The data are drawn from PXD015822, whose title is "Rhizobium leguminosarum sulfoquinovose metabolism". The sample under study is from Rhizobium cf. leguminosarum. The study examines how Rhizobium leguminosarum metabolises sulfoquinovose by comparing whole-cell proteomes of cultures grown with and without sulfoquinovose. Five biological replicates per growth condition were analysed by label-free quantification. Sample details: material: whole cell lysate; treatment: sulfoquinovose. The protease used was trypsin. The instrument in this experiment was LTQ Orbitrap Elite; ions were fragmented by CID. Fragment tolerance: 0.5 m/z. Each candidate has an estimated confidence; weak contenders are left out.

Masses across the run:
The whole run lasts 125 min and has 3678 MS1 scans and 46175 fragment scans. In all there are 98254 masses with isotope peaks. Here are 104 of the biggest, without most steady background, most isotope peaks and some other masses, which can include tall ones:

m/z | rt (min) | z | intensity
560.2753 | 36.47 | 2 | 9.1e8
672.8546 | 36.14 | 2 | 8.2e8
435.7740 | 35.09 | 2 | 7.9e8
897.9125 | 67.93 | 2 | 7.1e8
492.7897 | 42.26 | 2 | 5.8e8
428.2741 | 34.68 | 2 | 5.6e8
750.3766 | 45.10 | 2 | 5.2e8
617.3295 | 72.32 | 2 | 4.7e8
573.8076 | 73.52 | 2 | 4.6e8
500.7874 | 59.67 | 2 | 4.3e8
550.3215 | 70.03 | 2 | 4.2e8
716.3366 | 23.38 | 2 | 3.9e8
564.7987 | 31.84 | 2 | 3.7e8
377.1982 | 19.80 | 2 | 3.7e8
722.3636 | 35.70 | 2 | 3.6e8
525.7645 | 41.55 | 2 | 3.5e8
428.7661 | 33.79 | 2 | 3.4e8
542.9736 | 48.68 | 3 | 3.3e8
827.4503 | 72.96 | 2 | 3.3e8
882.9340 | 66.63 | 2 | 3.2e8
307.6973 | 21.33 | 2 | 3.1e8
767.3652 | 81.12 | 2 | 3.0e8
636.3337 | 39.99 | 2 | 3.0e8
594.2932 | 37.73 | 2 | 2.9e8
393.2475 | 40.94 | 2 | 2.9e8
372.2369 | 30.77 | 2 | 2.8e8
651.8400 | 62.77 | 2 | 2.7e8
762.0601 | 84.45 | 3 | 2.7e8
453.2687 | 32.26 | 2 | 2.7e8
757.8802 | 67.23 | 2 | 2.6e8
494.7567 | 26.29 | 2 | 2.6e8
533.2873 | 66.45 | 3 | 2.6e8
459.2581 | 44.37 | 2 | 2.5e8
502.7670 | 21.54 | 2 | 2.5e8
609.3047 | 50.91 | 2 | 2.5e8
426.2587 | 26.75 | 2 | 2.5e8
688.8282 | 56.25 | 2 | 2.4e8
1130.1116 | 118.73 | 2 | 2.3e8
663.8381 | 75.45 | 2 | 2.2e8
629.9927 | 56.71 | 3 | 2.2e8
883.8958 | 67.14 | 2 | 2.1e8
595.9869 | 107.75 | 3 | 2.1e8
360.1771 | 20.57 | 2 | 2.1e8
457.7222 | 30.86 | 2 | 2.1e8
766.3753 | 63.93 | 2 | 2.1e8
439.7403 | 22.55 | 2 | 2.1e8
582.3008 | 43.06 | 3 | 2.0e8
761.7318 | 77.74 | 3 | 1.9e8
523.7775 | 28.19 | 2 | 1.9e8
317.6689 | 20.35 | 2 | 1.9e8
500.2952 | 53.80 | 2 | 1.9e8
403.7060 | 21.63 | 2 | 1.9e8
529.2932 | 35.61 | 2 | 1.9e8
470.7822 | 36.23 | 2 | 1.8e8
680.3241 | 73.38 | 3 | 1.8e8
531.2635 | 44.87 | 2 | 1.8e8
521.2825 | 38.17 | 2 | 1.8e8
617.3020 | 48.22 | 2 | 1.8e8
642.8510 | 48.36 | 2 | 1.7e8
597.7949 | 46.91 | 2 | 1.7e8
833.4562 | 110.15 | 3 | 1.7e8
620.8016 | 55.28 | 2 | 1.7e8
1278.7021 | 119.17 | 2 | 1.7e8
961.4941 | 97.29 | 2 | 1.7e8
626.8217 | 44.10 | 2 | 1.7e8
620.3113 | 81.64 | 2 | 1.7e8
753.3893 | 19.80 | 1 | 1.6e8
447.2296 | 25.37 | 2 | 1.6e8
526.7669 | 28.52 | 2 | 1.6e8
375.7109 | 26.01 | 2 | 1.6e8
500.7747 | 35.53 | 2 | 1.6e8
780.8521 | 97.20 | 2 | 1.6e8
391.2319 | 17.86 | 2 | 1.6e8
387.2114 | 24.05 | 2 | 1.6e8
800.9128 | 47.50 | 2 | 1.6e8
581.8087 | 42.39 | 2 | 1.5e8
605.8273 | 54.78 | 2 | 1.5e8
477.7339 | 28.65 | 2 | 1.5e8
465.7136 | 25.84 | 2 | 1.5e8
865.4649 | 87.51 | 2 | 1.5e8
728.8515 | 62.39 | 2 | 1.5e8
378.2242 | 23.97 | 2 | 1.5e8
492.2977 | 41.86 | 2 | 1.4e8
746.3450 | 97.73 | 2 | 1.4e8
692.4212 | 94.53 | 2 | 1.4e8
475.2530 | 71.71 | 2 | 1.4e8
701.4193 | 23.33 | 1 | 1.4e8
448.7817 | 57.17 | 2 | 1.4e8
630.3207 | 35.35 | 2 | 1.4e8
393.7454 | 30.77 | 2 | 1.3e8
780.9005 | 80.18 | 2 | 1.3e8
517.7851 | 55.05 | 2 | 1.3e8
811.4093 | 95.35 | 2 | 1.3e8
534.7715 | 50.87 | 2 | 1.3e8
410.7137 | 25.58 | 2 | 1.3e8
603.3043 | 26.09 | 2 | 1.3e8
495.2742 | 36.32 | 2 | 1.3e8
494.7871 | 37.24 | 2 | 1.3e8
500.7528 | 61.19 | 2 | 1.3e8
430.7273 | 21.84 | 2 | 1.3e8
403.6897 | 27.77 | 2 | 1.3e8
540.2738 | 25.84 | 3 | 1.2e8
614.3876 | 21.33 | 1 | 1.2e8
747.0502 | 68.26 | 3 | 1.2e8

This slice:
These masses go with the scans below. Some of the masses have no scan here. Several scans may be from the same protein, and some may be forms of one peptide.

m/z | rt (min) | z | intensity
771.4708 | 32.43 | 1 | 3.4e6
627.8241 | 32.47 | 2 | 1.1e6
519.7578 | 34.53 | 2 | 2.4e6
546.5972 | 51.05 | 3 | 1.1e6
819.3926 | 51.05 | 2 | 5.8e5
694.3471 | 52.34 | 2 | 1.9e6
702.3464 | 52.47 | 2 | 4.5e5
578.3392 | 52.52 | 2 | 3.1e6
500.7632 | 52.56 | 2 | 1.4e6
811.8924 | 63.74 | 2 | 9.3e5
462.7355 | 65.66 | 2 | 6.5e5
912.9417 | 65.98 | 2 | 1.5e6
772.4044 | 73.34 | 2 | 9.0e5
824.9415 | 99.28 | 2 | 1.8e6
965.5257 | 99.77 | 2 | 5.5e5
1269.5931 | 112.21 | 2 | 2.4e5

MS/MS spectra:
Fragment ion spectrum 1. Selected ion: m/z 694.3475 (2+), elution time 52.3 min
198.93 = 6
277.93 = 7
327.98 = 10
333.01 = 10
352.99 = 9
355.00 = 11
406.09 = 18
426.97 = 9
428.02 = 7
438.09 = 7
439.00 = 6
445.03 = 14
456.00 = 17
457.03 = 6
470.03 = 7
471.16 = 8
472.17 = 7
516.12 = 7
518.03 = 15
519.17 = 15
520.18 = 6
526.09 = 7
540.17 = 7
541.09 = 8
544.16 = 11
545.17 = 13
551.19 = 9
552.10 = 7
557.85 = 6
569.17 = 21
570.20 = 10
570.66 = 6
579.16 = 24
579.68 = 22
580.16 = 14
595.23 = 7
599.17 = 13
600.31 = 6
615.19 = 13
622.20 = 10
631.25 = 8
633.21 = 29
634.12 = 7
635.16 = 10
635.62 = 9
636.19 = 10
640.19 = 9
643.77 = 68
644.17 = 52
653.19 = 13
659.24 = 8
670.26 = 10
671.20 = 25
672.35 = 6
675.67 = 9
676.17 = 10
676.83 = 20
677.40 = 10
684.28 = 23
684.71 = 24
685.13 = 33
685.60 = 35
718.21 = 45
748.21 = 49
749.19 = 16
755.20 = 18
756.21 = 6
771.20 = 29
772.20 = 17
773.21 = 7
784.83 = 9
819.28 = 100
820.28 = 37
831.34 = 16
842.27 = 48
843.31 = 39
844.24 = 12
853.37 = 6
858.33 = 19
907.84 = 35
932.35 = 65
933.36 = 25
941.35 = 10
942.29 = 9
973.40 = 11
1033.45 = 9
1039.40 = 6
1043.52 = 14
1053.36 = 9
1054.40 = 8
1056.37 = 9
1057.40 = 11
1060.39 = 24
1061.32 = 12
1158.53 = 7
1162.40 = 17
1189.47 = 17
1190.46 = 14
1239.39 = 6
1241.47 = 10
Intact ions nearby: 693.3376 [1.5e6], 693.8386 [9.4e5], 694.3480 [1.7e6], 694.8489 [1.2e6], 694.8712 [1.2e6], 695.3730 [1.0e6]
Peaks accounted for: 198.93 (b2) | 277.93 (y2) | 327.98 (b3) | 406.09 (y4) | 438.09 (b4-H2O) | 456.00 (b4) | 457.03 (b4 iso1) | 519.17 (y5) | 520.18 (y5 iso1) | 541.09 (a5) | 551.19 (b5-H2O) | 569.17 (b5) | 570.20 (b5 iso1) | 595.23 (y11²⁺) | 622.20 (b6-H2O) | 633.21 (y6) | 634.12 (y6 iso1) | 640.19 (b6) | 643.77 (y12²⁺) | 685.60 (parent-H2O²⁺) | 748.21 (y7) | 749.19 (y7 iso1) | 755.20 (b7) | 756.21 (b7 iso1) | 819.28 (y8) | 820.28 (y8 iso1) | 932.35 (y9) | 933.36 (y9 iso1) | 1039.40 (b10) | 1060.39 (y10) | 1061.32 (y10 iso1) | 1189.47 (y11) | 1190.46 (y11 iso1) | 1241.47 (b12)
Shortlist: {"TPEQLADNLGAMK": 0.99}
Protein: Aldo/keto reductase (A4A59_08680, A0A154IRH7, Rhizobium leguminosarum)

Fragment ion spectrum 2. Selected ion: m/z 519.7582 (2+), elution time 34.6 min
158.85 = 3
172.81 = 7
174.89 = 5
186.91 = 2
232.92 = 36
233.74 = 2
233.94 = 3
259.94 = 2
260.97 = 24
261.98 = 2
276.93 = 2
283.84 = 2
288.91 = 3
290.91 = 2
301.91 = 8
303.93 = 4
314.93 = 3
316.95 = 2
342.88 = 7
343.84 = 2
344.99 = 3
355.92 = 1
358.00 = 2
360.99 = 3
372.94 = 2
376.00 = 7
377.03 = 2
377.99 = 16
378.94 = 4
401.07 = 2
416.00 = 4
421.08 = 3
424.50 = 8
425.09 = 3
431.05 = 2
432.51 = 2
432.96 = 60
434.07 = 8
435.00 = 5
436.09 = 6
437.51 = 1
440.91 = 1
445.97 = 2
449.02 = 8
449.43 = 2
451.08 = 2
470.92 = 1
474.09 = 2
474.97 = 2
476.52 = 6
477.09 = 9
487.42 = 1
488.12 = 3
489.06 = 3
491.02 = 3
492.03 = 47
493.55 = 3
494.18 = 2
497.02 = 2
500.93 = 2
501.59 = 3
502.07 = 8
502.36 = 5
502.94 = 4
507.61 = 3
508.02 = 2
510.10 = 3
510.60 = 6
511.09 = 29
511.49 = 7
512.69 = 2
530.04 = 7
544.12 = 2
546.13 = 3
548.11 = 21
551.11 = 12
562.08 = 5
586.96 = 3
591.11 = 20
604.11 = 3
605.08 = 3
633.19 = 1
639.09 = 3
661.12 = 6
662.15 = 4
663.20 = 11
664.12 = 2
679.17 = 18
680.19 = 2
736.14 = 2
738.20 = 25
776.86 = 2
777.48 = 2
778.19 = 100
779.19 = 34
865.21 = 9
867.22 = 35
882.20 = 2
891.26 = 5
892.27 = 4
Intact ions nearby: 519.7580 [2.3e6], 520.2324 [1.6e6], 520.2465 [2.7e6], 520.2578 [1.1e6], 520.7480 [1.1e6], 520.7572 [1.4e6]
Peaks accounted for: 232.92 (a2) | 260.97 (b2) | 290.91 (y3) | 360.99 (y4-NH3) | 376.00 (b3) | 377.03 (b3 iso1) | 377.99 (y4) | 378.94 (y4 iso1) | 477.09 (y5) | 491.02 (b4) | 548.11 (y6) | 562.08 (b5) | 661.12 (b6) | 663.20 (y7) | 664.12 (y7 iso1) | 778.19 (y8) | 779.19 (y8 iso1) | 891.26 (y9) | 892.27 (b9)
Shortlist: {"FLDDAVSSGK": 0.99}
Protein: Aldo/keto reductase (A4A59_08680, A0A154IRH7, Rhizobium leguminosarum)

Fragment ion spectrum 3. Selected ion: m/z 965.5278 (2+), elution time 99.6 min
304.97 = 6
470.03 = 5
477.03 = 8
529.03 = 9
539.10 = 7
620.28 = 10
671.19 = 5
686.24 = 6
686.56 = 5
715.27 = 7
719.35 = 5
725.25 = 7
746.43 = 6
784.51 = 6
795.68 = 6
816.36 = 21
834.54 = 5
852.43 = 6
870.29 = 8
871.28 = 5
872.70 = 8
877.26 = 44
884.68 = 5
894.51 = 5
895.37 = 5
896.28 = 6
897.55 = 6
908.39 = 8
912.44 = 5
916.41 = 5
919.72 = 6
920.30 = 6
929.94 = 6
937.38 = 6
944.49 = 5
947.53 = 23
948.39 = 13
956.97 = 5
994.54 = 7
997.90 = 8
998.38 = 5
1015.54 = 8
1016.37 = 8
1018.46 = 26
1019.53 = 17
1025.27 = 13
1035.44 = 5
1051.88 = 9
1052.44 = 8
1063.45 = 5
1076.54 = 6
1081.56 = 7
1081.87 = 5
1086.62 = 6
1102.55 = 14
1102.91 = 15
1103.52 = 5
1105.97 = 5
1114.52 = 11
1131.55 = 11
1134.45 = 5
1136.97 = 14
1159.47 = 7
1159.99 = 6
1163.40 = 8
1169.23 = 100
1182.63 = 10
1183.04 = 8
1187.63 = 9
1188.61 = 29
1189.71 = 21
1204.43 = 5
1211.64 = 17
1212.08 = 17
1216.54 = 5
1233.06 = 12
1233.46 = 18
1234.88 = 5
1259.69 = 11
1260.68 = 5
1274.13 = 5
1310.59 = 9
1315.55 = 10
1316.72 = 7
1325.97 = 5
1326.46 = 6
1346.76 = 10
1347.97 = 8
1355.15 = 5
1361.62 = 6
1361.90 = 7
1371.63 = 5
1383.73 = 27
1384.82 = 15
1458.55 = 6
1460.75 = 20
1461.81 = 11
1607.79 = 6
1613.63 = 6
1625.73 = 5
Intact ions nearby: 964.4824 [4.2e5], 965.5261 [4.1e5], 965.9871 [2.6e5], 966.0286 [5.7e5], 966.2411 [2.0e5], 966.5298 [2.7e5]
Peaks accounted for: 620.28 (y6) | 671.19 (b7) | 719.35 (y7) | 725.25 (b8-NH3) | 894.51 (b10-H2O) | 895.37 (b10-NH3) | 912.44 (b10) | 947.53 (y9) | 948.39 (y9 iso1) | 1018.46 (y10) | 1019.53 (y10 iso1) | 1081.56 (b12-NH3) | 1114.52 (y11-NH3) | 1131.55 (y11) | 1188.61 (y12) | 1189.71 (y12 iso1) | 1211.64 (b13) | 1259.69 (y13) | 1260.68 (y13 iso1) | 1310.59 (b14) | 1346.76 (y14) | 1383.73 (a15) | 1460.75 (y15) | 1461.81 (y15 iso1) | 1607.79 (b17-H2O) | 1625.73 (b17)
Shortlist: {"IAGDINSAGLADLVTTISAK": 0.99}
Protein: DUF3108 domain-containing protein (A4A59_01065, A0A154ILN0, Rhizobium leguminosarum)

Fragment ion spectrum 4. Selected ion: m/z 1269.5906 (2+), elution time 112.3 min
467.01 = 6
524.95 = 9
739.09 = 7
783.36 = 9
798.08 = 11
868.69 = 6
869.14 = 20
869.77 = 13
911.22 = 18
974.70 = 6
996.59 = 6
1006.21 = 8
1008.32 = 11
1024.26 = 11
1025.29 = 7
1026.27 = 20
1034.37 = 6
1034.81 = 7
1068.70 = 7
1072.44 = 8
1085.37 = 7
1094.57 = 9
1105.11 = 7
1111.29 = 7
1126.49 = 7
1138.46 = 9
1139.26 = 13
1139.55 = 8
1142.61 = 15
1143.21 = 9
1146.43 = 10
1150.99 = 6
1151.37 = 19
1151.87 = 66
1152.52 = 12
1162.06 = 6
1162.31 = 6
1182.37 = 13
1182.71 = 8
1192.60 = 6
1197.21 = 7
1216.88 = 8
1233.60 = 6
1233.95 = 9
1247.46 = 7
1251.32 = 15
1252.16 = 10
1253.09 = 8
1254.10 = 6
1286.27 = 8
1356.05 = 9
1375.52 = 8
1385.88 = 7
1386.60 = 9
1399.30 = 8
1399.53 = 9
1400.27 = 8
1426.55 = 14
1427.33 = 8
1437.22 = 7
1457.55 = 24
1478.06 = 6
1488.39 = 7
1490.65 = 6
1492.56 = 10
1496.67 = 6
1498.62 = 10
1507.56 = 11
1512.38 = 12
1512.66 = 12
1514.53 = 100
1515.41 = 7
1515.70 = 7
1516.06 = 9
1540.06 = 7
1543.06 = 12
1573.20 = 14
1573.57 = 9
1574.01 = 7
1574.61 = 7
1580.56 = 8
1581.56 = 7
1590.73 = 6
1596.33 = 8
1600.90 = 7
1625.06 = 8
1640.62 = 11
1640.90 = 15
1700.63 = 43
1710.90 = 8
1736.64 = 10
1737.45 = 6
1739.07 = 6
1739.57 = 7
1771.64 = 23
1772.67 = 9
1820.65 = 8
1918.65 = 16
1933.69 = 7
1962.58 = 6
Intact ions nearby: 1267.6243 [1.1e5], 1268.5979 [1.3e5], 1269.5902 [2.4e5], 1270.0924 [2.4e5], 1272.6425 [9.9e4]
Peaks accounted for: 524.95 (y5) | 911.22 (y9) | 1006.21 (b8-H2O) | 1008.32 (y10-H2O) | 1024.26 (b8) | 1025.29 (b8 iso1) | 1026.27 (y10) | 1138.46 (b10) | 1139.26 (y11) | 1399.53 (b12) | 1457.55 (y14) | 1512.38 (b13) | 1514.53 (y15) | 1515.41 (y15 iso1) | 1700.63 (y16) | 1771.64 (y17) | 1772.67 (y17 iso1) | 1918.65 (y18)
Shortlist: {"LLDDYFAWGGNFIDTADVYSAGK": 0.99}
Protein: Aldo/keto reductase (A4A59_08680, A0A154IRH7, Rhizobium leguminosarum)

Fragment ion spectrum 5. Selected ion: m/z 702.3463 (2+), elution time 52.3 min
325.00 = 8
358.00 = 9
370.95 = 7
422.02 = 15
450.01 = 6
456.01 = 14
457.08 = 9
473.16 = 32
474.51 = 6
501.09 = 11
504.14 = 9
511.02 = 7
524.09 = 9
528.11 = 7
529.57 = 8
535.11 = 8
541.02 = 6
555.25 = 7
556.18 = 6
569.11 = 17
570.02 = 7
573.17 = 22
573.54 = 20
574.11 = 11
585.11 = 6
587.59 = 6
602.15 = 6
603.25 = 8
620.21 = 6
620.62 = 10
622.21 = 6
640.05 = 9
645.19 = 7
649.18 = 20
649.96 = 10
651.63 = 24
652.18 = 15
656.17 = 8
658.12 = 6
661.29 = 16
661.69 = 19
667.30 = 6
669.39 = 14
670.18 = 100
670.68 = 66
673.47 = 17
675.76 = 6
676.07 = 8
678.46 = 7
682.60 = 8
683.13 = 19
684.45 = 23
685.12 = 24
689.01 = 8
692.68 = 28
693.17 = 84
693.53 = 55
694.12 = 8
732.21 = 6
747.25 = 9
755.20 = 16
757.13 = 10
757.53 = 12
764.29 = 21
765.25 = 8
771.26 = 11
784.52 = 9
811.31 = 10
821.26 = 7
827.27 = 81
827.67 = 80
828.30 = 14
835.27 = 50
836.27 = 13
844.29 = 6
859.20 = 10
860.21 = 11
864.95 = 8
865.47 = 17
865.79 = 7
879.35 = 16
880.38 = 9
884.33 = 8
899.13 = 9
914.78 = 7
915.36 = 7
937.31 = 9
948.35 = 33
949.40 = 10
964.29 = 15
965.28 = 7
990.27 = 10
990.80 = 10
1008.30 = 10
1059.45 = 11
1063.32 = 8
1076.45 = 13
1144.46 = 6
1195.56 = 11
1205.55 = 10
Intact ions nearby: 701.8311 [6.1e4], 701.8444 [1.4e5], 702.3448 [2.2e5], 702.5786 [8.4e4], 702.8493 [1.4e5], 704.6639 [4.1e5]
Compared with scan 1, the neutral mass is about 16.00 Da heavier. Recurring here: that scan's b4, b5 and b7. Moved by the same mass: scan 1's y4 to 422.02, y5 to 535.11, y6 to 649.18, y7 to 764.29, y8 to 835.27.
Peaks accounted for: 325.00 (y6²⁺) | 422.02 (y4) | 456.01 (b4) | 535.11 (y5) | 569.11 (b5) | 570.02 (b5 iso1) | 603.25 (y11²⁺) | 622.21 (b6-H2O) | 649.18 (y6) | 693.17 (parent-H2O²⁺) | 747.25 (y7-NH3) | 755.20 (b7) | 764.29 (y7) | 765.25 (y7 iso1) | 835.27 (y8) | 836.27 (y8 iso1) | 948.35 (y9) | 949.40 (y9 iso1) | 964.29 (b9-H2O) | 1076.45 (y10) | 1205.55 (y11)
Shortlist: {"TPEQLADNLGAM(ox)K": 0.99}
Protein: Aldo/keto reductase (A4A59_08680, A0A154IRH7, Rhizobium leguminosarum)

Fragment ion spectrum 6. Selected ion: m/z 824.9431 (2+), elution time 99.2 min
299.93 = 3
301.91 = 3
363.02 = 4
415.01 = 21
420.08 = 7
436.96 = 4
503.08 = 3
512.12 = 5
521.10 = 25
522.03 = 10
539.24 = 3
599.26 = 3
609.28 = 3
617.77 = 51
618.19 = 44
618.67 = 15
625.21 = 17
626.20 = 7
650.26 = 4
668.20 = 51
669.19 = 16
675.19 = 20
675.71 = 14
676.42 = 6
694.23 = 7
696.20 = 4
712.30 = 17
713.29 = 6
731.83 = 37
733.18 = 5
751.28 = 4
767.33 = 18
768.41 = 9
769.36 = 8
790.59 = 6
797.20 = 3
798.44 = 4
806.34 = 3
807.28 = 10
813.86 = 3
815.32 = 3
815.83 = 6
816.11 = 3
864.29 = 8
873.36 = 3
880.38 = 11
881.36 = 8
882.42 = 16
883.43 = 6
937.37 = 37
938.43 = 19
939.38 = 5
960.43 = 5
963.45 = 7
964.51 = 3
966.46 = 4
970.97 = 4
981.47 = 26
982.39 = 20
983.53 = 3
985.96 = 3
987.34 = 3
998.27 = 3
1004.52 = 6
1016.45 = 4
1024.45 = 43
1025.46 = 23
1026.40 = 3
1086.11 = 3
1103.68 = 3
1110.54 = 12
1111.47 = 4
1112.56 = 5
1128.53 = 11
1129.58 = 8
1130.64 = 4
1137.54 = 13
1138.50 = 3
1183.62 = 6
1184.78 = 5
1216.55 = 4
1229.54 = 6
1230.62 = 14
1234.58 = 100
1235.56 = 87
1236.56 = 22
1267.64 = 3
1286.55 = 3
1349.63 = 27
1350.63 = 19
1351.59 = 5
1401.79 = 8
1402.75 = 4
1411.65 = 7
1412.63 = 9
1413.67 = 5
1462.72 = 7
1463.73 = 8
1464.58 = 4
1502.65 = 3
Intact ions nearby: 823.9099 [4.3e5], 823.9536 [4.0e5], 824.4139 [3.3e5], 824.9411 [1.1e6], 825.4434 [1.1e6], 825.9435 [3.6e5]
Peaks accounted for: 363.02 (y3) | 415.01 (b4) | 420.08 (y4) | 503.08 (y5-H2O) | 512.12 (b5) | 521.10 (y5) | 522.03 (y5 iso1) | 617.77 (y12²⁺) | 625.21 (b6) | 626.20 (b6 iso1) | 650.26 (y6-H2O) | 668.20 (y6) | 669.19 (y6 iso1) | 675.19 (y13²⁺) | 694.23 (b7-H2O) | 712.30 (b7) | 713.29 (b7 iso1) | 731.83 (y14²⁺) | 751.28 (b8-H2O) | 767.33 (y7) | 768.41 (y7 iso1) | 769.36 (b8) | 815.83 (parent-H2O²⁺) | 880.38 (y8) | 882.42 (b9) | 883.43 (b9 iso1) | 937.37 (y9) | 938.43 (y9 iso1) | 963.45 (b10-H2O) | 964.51 (b10-H2O iso1) | 981.47 (b10) | 982.39 (b10 iso1) | 1024.45 (y10) | 1025.46 (y10 iso1) | 1110.54 (b11-H2O) | 1111.47 (b11-H2O iso1) | 1128.53 (b11) | 1129.58 (b11 iso1) | 1137.54 (y11) | 1138.50 (y11 iso1) | 1216.55 (y12-H2O) | 1229.54 (b12) | 1234.58 (y12) | 1235.56 (y12 iso1) | 1286.55 (b13) | 1349.63 (y13) | 1350.63 (y13 iso1) | 1401.79 (b14) | 1402.75 (b14 iso1) | 1462.72 (y14) | 1463.73 (y14 iso1) | 1502.65 (b15)
Shortlist: {"SVLDPISGLVFTGDTK": 0.99}
Protein: DUF3108 domain-containing protein (A4A59_01065, A0A154ILN0, Rhizobium leguminosarum)

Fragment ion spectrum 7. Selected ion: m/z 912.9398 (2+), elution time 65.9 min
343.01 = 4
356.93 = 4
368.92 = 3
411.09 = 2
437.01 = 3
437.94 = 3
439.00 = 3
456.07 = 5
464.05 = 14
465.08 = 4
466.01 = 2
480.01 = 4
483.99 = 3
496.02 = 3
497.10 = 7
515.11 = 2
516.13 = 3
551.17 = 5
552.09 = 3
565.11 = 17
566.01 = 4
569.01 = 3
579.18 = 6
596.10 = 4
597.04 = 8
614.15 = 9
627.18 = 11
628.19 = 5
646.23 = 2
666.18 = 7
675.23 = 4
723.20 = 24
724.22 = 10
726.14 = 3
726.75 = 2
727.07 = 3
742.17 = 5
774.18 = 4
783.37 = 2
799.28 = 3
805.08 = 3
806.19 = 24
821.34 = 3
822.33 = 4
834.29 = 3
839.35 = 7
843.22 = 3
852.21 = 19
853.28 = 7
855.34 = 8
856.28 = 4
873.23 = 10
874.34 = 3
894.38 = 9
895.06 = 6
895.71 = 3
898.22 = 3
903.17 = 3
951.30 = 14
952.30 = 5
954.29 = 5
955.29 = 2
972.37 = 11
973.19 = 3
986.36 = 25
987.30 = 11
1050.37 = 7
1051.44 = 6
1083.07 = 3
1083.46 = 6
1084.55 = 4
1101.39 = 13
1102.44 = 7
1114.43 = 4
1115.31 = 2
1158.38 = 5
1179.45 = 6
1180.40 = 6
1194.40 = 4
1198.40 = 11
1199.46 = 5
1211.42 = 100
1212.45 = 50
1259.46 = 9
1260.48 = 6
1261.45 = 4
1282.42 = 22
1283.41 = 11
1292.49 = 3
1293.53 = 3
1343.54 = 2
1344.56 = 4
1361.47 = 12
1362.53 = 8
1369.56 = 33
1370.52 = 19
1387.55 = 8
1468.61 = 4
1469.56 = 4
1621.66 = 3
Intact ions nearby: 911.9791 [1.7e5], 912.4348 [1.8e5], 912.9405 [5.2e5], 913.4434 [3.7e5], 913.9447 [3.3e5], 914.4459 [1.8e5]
Peaks accounted for: 356.93 (b3) | 456.07 (b4) | 464.05 (y4) | 465.08 (y4 iso1) | 515.11 (a5) | 596.10 (b6-H2O) | 614.15 (b6) | 627.18 (y5) | 628.19 (y5 iso1) | 742.17 (y6) | 799.28 (y14²⁺) | 821.34 (b8-H2O) | 822.33 (b8-NH3) | 839.35 (b8) | 986.36 (y8) | 987.30 (y8 iso1) | 1083.46 (b10) | 1084.55 (b10 iso1) | 1114.43 (y9) | 1115.31 (y9 iso1) | 1194.40 (y10-NH3) | 1198.40 (b11) | 1199.46 (b11 iso1) | 1211.42 (y10) | 1212.45 (y10 iso1) | 1282.42 (y11) | 1283.41 (y11 iso1) | 1343.54 (b12-H2O) | 1344.56 (b12-NH3) | 1361.47 (b12) | 1362.53 (b12 iso1) | 1369.56 (y12) | 1370.52 (y12 iso1) | 1468.61 (y13) | 1469.56 (y13 iso1) | 1621.66 (b14)
Shortlist: {"LNEVSAPQPFDYPYGK": 0.99}
Protein: Aldo/keto reductase (A4A59_08680, A0A154IRH7, Rhizobium leguminosarum)

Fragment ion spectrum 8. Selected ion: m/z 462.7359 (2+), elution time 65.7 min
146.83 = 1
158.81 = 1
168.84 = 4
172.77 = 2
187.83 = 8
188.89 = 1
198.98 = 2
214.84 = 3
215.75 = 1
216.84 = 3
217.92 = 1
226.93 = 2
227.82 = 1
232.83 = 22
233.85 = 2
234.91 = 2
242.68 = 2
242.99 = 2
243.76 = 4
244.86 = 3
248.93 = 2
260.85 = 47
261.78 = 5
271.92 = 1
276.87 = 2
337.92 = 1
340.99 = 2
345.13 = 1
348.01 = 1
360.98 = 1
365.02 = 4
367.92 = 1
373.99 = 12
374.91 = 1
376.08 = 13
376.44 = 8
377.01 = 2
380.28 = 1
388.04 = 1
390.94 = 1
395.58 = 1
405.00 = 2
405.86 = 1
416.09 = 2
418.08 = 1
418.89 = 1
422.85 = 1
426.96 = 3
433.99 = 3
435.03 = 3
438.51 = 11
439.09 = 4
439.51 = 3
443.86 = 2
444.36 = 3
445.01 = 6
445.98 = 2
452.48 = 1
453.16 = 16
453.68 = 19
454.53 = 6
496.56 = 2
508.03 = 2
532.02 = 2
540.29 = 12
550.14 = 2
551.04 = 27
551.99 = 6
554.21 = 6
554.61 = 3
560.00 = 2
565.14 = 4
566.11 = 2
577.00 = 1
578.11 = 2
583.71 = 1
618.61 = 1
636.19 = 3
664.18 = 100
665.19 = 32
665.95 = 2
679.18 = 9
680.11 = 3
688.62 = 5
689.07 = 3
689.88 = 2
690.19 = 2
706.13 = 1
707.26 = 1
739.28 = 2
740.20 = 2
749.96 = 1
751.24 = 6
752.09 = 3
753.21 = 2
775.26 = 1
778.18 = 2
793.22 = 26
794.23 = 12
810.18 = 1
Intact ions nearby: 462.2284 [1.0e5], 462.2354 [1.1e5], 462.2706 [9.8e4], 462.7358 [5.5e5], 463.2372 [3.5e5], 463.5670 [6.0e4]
Peaks accounted for: 232.83 (a2) | 260.85 (b2) | 365.02 (y3) | 373.99 (b3) | 374.91 (b3 iso1) | 453.68 (parent-H2O²⁺) | 551.04 (y4) | 551.99 (y4 iso1) | 664.18 (y5) | 665.19 (y5 iso1) | 679.18 (a5) | 689.07 (b5-H2O) | 778.18 (b6) | 793.22 (y6) | 794.23 (y6 iso1)
Shortlist: {"MEIWFAK": 0.80}
Protein: DUF3108 domain-containing protein (A4A59_01065, A0A154ILN0, Rhizobium leguminosarum), if the peptide is right

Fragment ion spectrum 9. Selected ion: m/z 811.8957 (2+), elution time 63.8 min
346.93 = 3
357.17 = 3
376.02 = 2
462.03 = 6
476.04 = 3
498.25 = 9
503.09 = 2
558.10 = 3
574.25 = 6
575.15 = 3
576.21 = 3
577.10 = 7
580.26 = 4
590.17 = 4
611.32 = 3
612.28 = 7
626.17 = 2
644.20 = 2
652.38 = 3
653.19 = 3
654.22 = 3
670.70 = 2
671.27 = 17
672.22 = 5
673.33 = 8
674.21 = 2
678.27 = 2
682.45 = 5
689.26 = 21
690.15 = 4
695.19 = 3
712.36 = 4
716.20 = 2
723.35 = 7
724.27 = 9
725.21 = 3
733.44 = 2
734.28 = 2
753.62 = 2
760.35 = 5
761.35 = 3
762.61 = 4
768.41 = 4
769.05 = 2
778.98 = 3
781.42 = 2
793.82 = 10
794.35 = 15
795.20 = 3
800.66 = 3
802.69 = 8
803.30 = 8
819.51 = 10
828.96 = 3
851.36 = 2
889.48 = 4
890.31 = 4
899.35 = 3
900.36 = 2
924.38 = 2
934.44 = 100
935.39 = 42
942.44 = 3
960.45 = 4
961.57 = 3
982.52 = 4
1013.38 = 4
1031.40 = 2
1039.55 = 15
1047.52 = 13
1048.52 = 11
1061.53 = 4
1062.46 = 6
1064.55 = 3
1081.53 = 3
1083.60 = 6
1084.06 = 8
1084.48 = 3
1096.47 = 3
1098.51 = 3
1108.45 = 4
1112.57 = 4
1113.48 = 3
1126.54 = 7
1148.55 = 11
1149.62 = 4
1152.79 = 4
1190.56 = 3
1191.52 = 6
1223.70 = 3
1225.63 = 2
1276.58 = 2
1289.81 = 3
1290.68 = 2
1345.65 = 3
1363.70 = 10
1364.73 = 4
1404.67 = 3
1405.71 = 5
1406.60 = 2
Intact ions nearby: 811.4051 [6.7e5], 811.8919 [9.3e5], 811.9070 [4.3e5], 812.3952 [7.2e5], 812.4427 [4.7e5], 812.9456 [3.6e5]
Peaks accounted for: 576.21 (b5) | 671.27 (b6-H2O) | 673.33 (y12-H2O²⁺) | 689.26 (b6) | 690.15 (b6 iso1) | 724.27 (y6) | 725.21 (y6 iso1) | 768.41 (b7-H2O) | 899.35 (b8) | 900.36 (b8 iso1) | 934.44 (y8) | 935.39 (y8 iso1) | 1047.52 (y9) | 1148.55 (y10) | 1149.62 (y10 iso1) | 1190.56 (a11) | 1276.58 (y11) | 1345.65 (y12-H2O) | 1363.70 (y12) | 1364.73 (y12 iso1)
Shortlist: {"VC(cam)SQTLPIFDGETR": 0.99}
Protein: DUF3108 domain-containing protein (A4A59_01065, A0A154ILN0, Rhizobium leguminosarum)

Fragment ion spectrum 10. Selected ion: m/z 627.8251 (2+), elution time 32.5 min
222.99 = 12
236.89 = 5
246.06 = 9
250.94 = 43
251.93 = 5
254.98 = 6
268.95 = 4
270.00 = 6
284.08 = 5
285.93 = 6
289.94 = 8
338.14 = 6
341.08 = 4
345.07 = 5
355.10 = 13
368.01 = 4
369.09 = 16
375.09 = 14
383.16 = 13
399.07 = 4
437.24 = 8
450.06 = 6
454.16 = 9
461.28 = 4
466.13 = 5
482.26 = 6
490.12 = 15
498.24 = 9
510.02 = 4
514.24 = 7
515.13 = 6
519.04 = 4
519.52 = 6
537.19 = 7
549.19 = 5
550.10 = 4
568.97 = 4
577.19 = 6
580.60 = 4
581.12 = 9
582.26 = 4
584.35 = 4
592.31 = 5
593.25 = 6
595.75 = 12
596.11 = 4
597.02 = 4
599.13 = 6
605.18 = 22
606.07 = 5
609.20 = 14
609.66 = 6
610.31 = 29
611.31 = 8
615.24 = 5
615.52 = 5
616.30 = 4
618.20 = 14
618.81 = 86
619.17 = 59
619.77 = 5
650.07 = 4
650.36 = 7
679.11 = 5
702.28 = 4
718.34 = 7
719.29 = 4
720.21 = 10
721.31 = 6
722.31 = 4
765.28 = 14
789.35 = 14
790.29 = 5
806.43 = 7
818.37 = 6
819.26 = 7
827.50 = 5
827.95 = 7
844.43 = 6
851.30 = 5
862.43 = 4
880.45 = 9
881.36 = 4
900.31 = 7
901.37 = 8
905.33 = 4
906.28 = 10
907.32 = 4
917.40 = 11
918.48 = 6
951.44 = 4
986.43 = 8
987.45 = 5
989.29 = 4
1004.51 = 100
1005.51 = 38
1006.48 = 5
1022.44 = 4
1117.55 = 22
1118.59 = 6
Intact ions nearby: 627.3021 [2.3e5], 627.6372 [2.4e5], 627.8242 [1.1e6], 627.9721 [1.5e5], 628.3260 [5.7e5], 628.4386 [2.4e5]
Peaks accounted for: 222.99 (a2) | 250.94 (b2) | 338.14 (b3) | 375.09 (y3) | 383.16 (b7²⁺) | 466.13 (b4) | 490.12 (y4) | 537.19 (b5) | 605.18 (y5) | 606.07 (y5 iso1) | 618.81 (parent-H2O²⁺) | 650.36 (b6) | 718.34 (y6) | 719.29 (y6 iso1) | 765.28 (b7) | 789.35 (y7) | 790.29 (y7 iso1) | 880.45 (b8) | 881.36 (b8 iso1) | 917.40 (y8) | 918.48 (y8 iso1) | 986.43 (y9-H2O) | 1004.51 (y9) | 1005.51 (y9 iso1) | 1117.55 (y10) | 1118.59 (y10 iso1)
Shortlist: {"HLSQALDDSLR": 0.99}
Protein: Aldo/keto reductase (A4A59_08680, A0A154IRH7, Rhizobium leguminosarum)

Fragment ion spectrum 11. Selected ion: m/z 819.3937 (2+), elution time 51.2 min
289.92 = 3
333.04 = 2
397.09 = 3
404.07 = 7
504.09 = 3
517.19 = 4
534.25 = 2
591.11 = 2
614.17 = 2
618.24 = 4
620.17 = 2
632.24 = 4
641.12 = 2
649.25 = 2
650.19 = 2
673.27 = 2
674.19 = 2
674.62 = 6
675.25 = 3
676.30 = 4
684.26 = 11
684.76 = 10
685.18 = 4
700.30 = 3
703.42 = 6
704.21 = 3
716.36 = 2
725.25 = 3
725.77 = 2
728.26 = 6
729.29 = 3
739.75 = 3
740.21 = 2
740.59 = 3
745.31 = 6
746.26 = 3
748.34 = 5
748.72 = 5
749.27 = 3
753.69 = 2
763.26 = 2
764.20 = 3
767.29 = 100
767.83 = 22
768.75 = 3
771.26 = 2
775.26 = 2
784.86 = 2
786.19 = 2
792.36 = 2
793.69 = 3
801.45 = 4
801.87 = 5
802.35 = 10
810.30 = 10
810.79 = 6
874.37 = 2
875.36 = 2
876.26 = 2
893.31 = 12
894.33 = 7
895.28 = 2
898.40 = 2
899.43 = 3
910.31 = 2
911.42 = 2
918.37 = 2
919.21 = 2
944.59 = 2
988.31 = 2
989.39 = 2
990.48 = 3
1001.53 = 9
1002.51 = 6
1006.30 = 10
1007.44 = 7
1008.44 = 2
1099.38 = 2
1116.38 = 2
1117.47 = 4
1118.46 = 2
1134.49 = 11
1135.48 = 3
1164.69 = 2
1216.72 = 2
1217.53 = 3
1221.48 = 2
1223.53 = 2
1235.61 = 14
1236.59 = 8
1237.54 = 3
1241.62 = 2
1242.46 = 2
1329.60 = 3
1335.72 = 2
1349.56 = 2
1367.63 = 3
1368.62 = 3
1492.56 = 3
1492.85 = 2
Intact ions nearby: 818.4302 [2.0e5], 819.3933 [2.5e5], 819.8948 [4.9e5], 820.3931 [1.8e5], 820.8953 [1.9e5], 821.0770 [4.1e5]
Peaks accounted for: 397.09 (y3) | 517.19 (y4-NH3) | 534.25 (y4) | 649.25 (y5) | 728.26 (b7-NH3) | 729.29 (b7-NH3 iso1) | 745.31 (b7) | 764.20 (y6) | 810.30 (parent-H2O²⁺) | 874.37 (b8) | 893.31 (y7) | 894.33 (y7 iso1) | 1006.30 (y8) | 1007.44 (y8 iso1) | 1117.47 (y9-NH3) | 1118.46 (y9-NH3 iso1) | 1134.49 (y9) | 1135.48 (y9 iso1) | 1217.53 (y10-H2O) | 1235.61 (y10) | 1236.59 (y10 iso1) | 1241.62 (b11) | 1242.46 (b11 iso1)
Shortlist: {"AAFLTQIEDDHSYK": 0.99}
Protein: DUF3108 domain-containing protein (A4A59_01065, A0A154ILN0, Rhizobium leguminosarum)

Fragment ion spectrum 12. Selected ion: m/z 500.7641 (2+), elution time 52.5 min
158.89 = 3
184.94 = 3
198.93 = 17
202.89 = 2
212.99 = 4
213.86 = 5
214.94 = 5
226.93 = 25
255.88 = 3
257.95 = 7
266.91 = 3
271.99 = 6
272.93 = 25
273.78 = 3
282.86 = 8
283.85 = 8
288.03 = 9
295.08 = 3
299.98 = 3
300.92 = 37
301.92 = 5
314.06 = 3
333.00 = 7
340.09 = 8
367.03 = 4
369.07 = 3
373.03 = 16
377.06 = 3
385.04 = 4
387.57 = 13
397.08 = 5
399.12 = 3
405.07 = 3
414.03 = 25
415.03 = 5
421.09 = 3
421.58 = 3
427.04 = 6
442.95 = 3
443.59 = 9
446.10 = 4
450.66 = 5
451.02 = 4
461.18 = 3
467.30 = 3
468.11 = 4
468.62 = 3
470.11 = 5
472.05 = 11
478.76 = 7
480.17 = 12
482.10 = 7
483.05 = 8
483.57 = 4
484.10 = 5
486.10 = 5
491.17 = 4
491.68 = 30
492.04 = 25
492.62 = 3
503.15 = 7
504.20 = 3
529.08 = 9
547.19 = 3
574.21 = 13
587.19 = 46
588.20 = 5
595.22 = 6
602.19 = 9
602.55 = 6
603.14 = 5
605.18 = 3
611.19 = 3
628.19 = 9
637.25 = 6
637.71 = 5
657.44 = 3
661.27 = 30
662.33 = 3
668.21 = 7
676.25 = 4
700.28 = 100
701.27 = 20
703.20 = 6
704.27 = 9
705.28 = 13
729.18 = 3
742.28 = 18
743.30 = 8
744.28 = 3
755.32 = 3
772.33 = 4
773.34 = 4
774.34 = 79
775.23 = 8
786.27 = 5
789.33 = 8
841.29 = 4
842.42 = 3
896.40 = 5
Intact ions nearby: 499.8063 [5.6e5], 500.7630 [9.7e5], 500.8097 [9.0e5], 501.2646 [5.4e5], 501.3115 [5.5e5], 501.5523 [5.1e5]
Peaks accounted for: 158.89 (W immonium) | 271.99 (y2) | 272.93 (a2) | 283.85 (b2-NH3) | 300.92 (b2) | 373.03 (y3) | 397.08 (b3-NH3) | 414.03 (b3) | 415.03 (b3 iso1) | 443.59 (y7²⁺) | 472.05 (y4) | 491.68 (parent-H2O²⁺) | 529.08 (b4) | 587.19 (y5) | 588.20 (y5 iso1) | 611.19 (b5-NH3) | 628.19 (b5) | 700.28 (y6) | 701.27 (y6 iso1) | 729.18 (b6)
Shortlist: {"NWIDVTPR": 0.99}
Protein: DUF3108 domain-containing protein (A4A59_01065, A0A154ILN0, Rhizobium leguminosarum)

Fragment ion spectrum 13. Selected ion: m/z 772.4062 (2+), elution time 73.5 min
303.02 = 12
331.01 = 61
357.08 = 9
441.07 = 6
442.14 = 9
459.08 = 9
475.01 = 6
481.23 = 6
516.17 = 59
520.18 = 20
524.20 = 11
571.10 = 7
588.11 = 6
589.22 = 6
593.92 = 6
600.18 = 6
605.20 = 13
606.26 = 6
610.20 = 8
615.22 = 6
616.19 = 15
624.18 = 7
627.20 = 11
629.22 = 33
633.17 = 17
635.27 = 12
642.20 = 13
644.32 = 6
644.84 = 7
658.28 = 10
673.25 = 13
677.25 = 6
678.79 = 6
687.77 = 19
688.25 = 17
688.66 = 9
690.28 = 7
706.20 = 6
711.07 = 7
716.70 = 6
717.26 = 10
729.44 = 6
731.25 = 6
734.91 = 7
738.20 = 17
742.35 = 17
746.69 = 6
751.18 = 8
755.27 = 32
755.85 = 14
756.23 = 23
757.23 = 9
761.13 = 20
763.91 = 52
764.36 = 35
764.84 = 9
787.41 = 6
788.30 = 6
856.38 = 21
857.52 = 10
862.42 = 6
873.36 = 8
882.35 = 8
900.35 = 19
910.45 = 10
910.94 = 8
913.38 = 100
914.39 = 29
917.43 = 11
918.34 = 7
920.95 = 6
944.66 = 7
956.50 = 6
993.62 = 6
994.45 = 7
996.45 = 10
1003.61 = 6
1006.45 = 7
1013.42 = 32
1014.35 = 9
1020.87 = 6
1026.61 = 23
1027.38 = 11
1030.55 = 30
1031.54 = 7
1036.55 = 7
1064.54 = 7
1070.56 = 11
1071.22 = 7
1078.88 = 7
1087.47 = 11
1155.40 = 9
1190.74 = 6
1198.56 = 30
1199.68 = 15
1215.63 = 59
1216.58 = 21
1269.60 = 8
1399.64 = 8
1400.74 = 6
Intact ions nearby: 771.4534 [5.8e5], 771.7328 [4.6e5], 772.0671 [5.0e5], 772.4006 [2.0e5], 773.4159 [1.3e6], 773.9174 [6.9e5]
Peaks accounted for: nothing assigned
Shortlist: no confident match

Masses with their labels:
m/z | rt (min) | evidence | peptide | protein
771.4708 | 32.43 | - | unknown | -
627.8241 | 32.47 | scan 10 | HLSQALDDSLR | Aldo/keto reductase (A0A154IRH7)
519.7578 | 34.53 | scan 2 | FLDDAVSSGK | Aldo/keto reductase (A0A154IRH7)
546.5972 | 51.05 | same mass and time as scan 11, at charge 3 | AAFLTQIEDDHSYK | DUF3108 domain-containing protein (A0A154ILN0)
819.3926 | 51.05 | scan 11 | AAFLTQIEDDHSYK | DUF3108 domain-containing protein (A0A154ILN0)
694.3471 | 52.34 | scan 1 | TPEQLADNLGAMK | Aldo/keto reductase (A0A154IRH7)
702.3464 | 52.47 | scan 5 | TPEQLADNLGAM(ox)K | Aldo/keto reductase (A0A154IRH7)
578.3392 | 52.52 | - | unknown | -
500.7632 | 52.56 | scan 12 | NWIDVTPR | DUF3108 domain-containing protein (A0A154ILN0)
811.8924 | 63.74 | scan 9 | VC(cam)SQTLPIFDGETR | DUF3108 domain-containing protein (A0A154ILN0)
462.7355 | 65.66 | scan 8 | MEIWFAK (uncertain) | DUF3108 domain-containing protein (A0A154ILN0), if the peptide is right
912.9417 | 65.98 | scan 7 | LNEVSAPQPFDYPYGK | Aldo/keto reductase (A0A154IRH7)
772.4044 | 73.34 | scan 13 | unknown | -
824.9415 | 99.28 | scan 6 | SVLDPISGLVFTGDTK | DUF3108 domain-containing protein (A0A154ILN0)
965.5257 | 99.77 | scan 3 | IAGDINSAGLADLVTTISAK | DUF3108 domain-containing protein (A0A154ILN0)
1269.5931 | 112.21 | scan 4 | LLDDYFAWGGNFIDTADVYSAGK | Aldo/keto reductase (A0A154IRH7)

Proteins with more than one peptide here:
- Scans 1, 2, 4, 5, 7 and 10: 5 peptides of Aldo/keto reductase (A4A59_08680, A0A154IRH7, Rhizobium leguminosarum). These scans cover residues 35-57, 99-109, 136-145, 291-303 and 314-329 of its 343 residues.
- Scans 3, 6, 9, 11 and 12: 5 peptides of DUF3108 domain-containing protein (A4A59_01065, A0A154ILN0, Rhizobium leguminosarum). These scans cover residues 44-77, 131-138 and 142-171 of its 260 residues. Scan 8 may belong here too.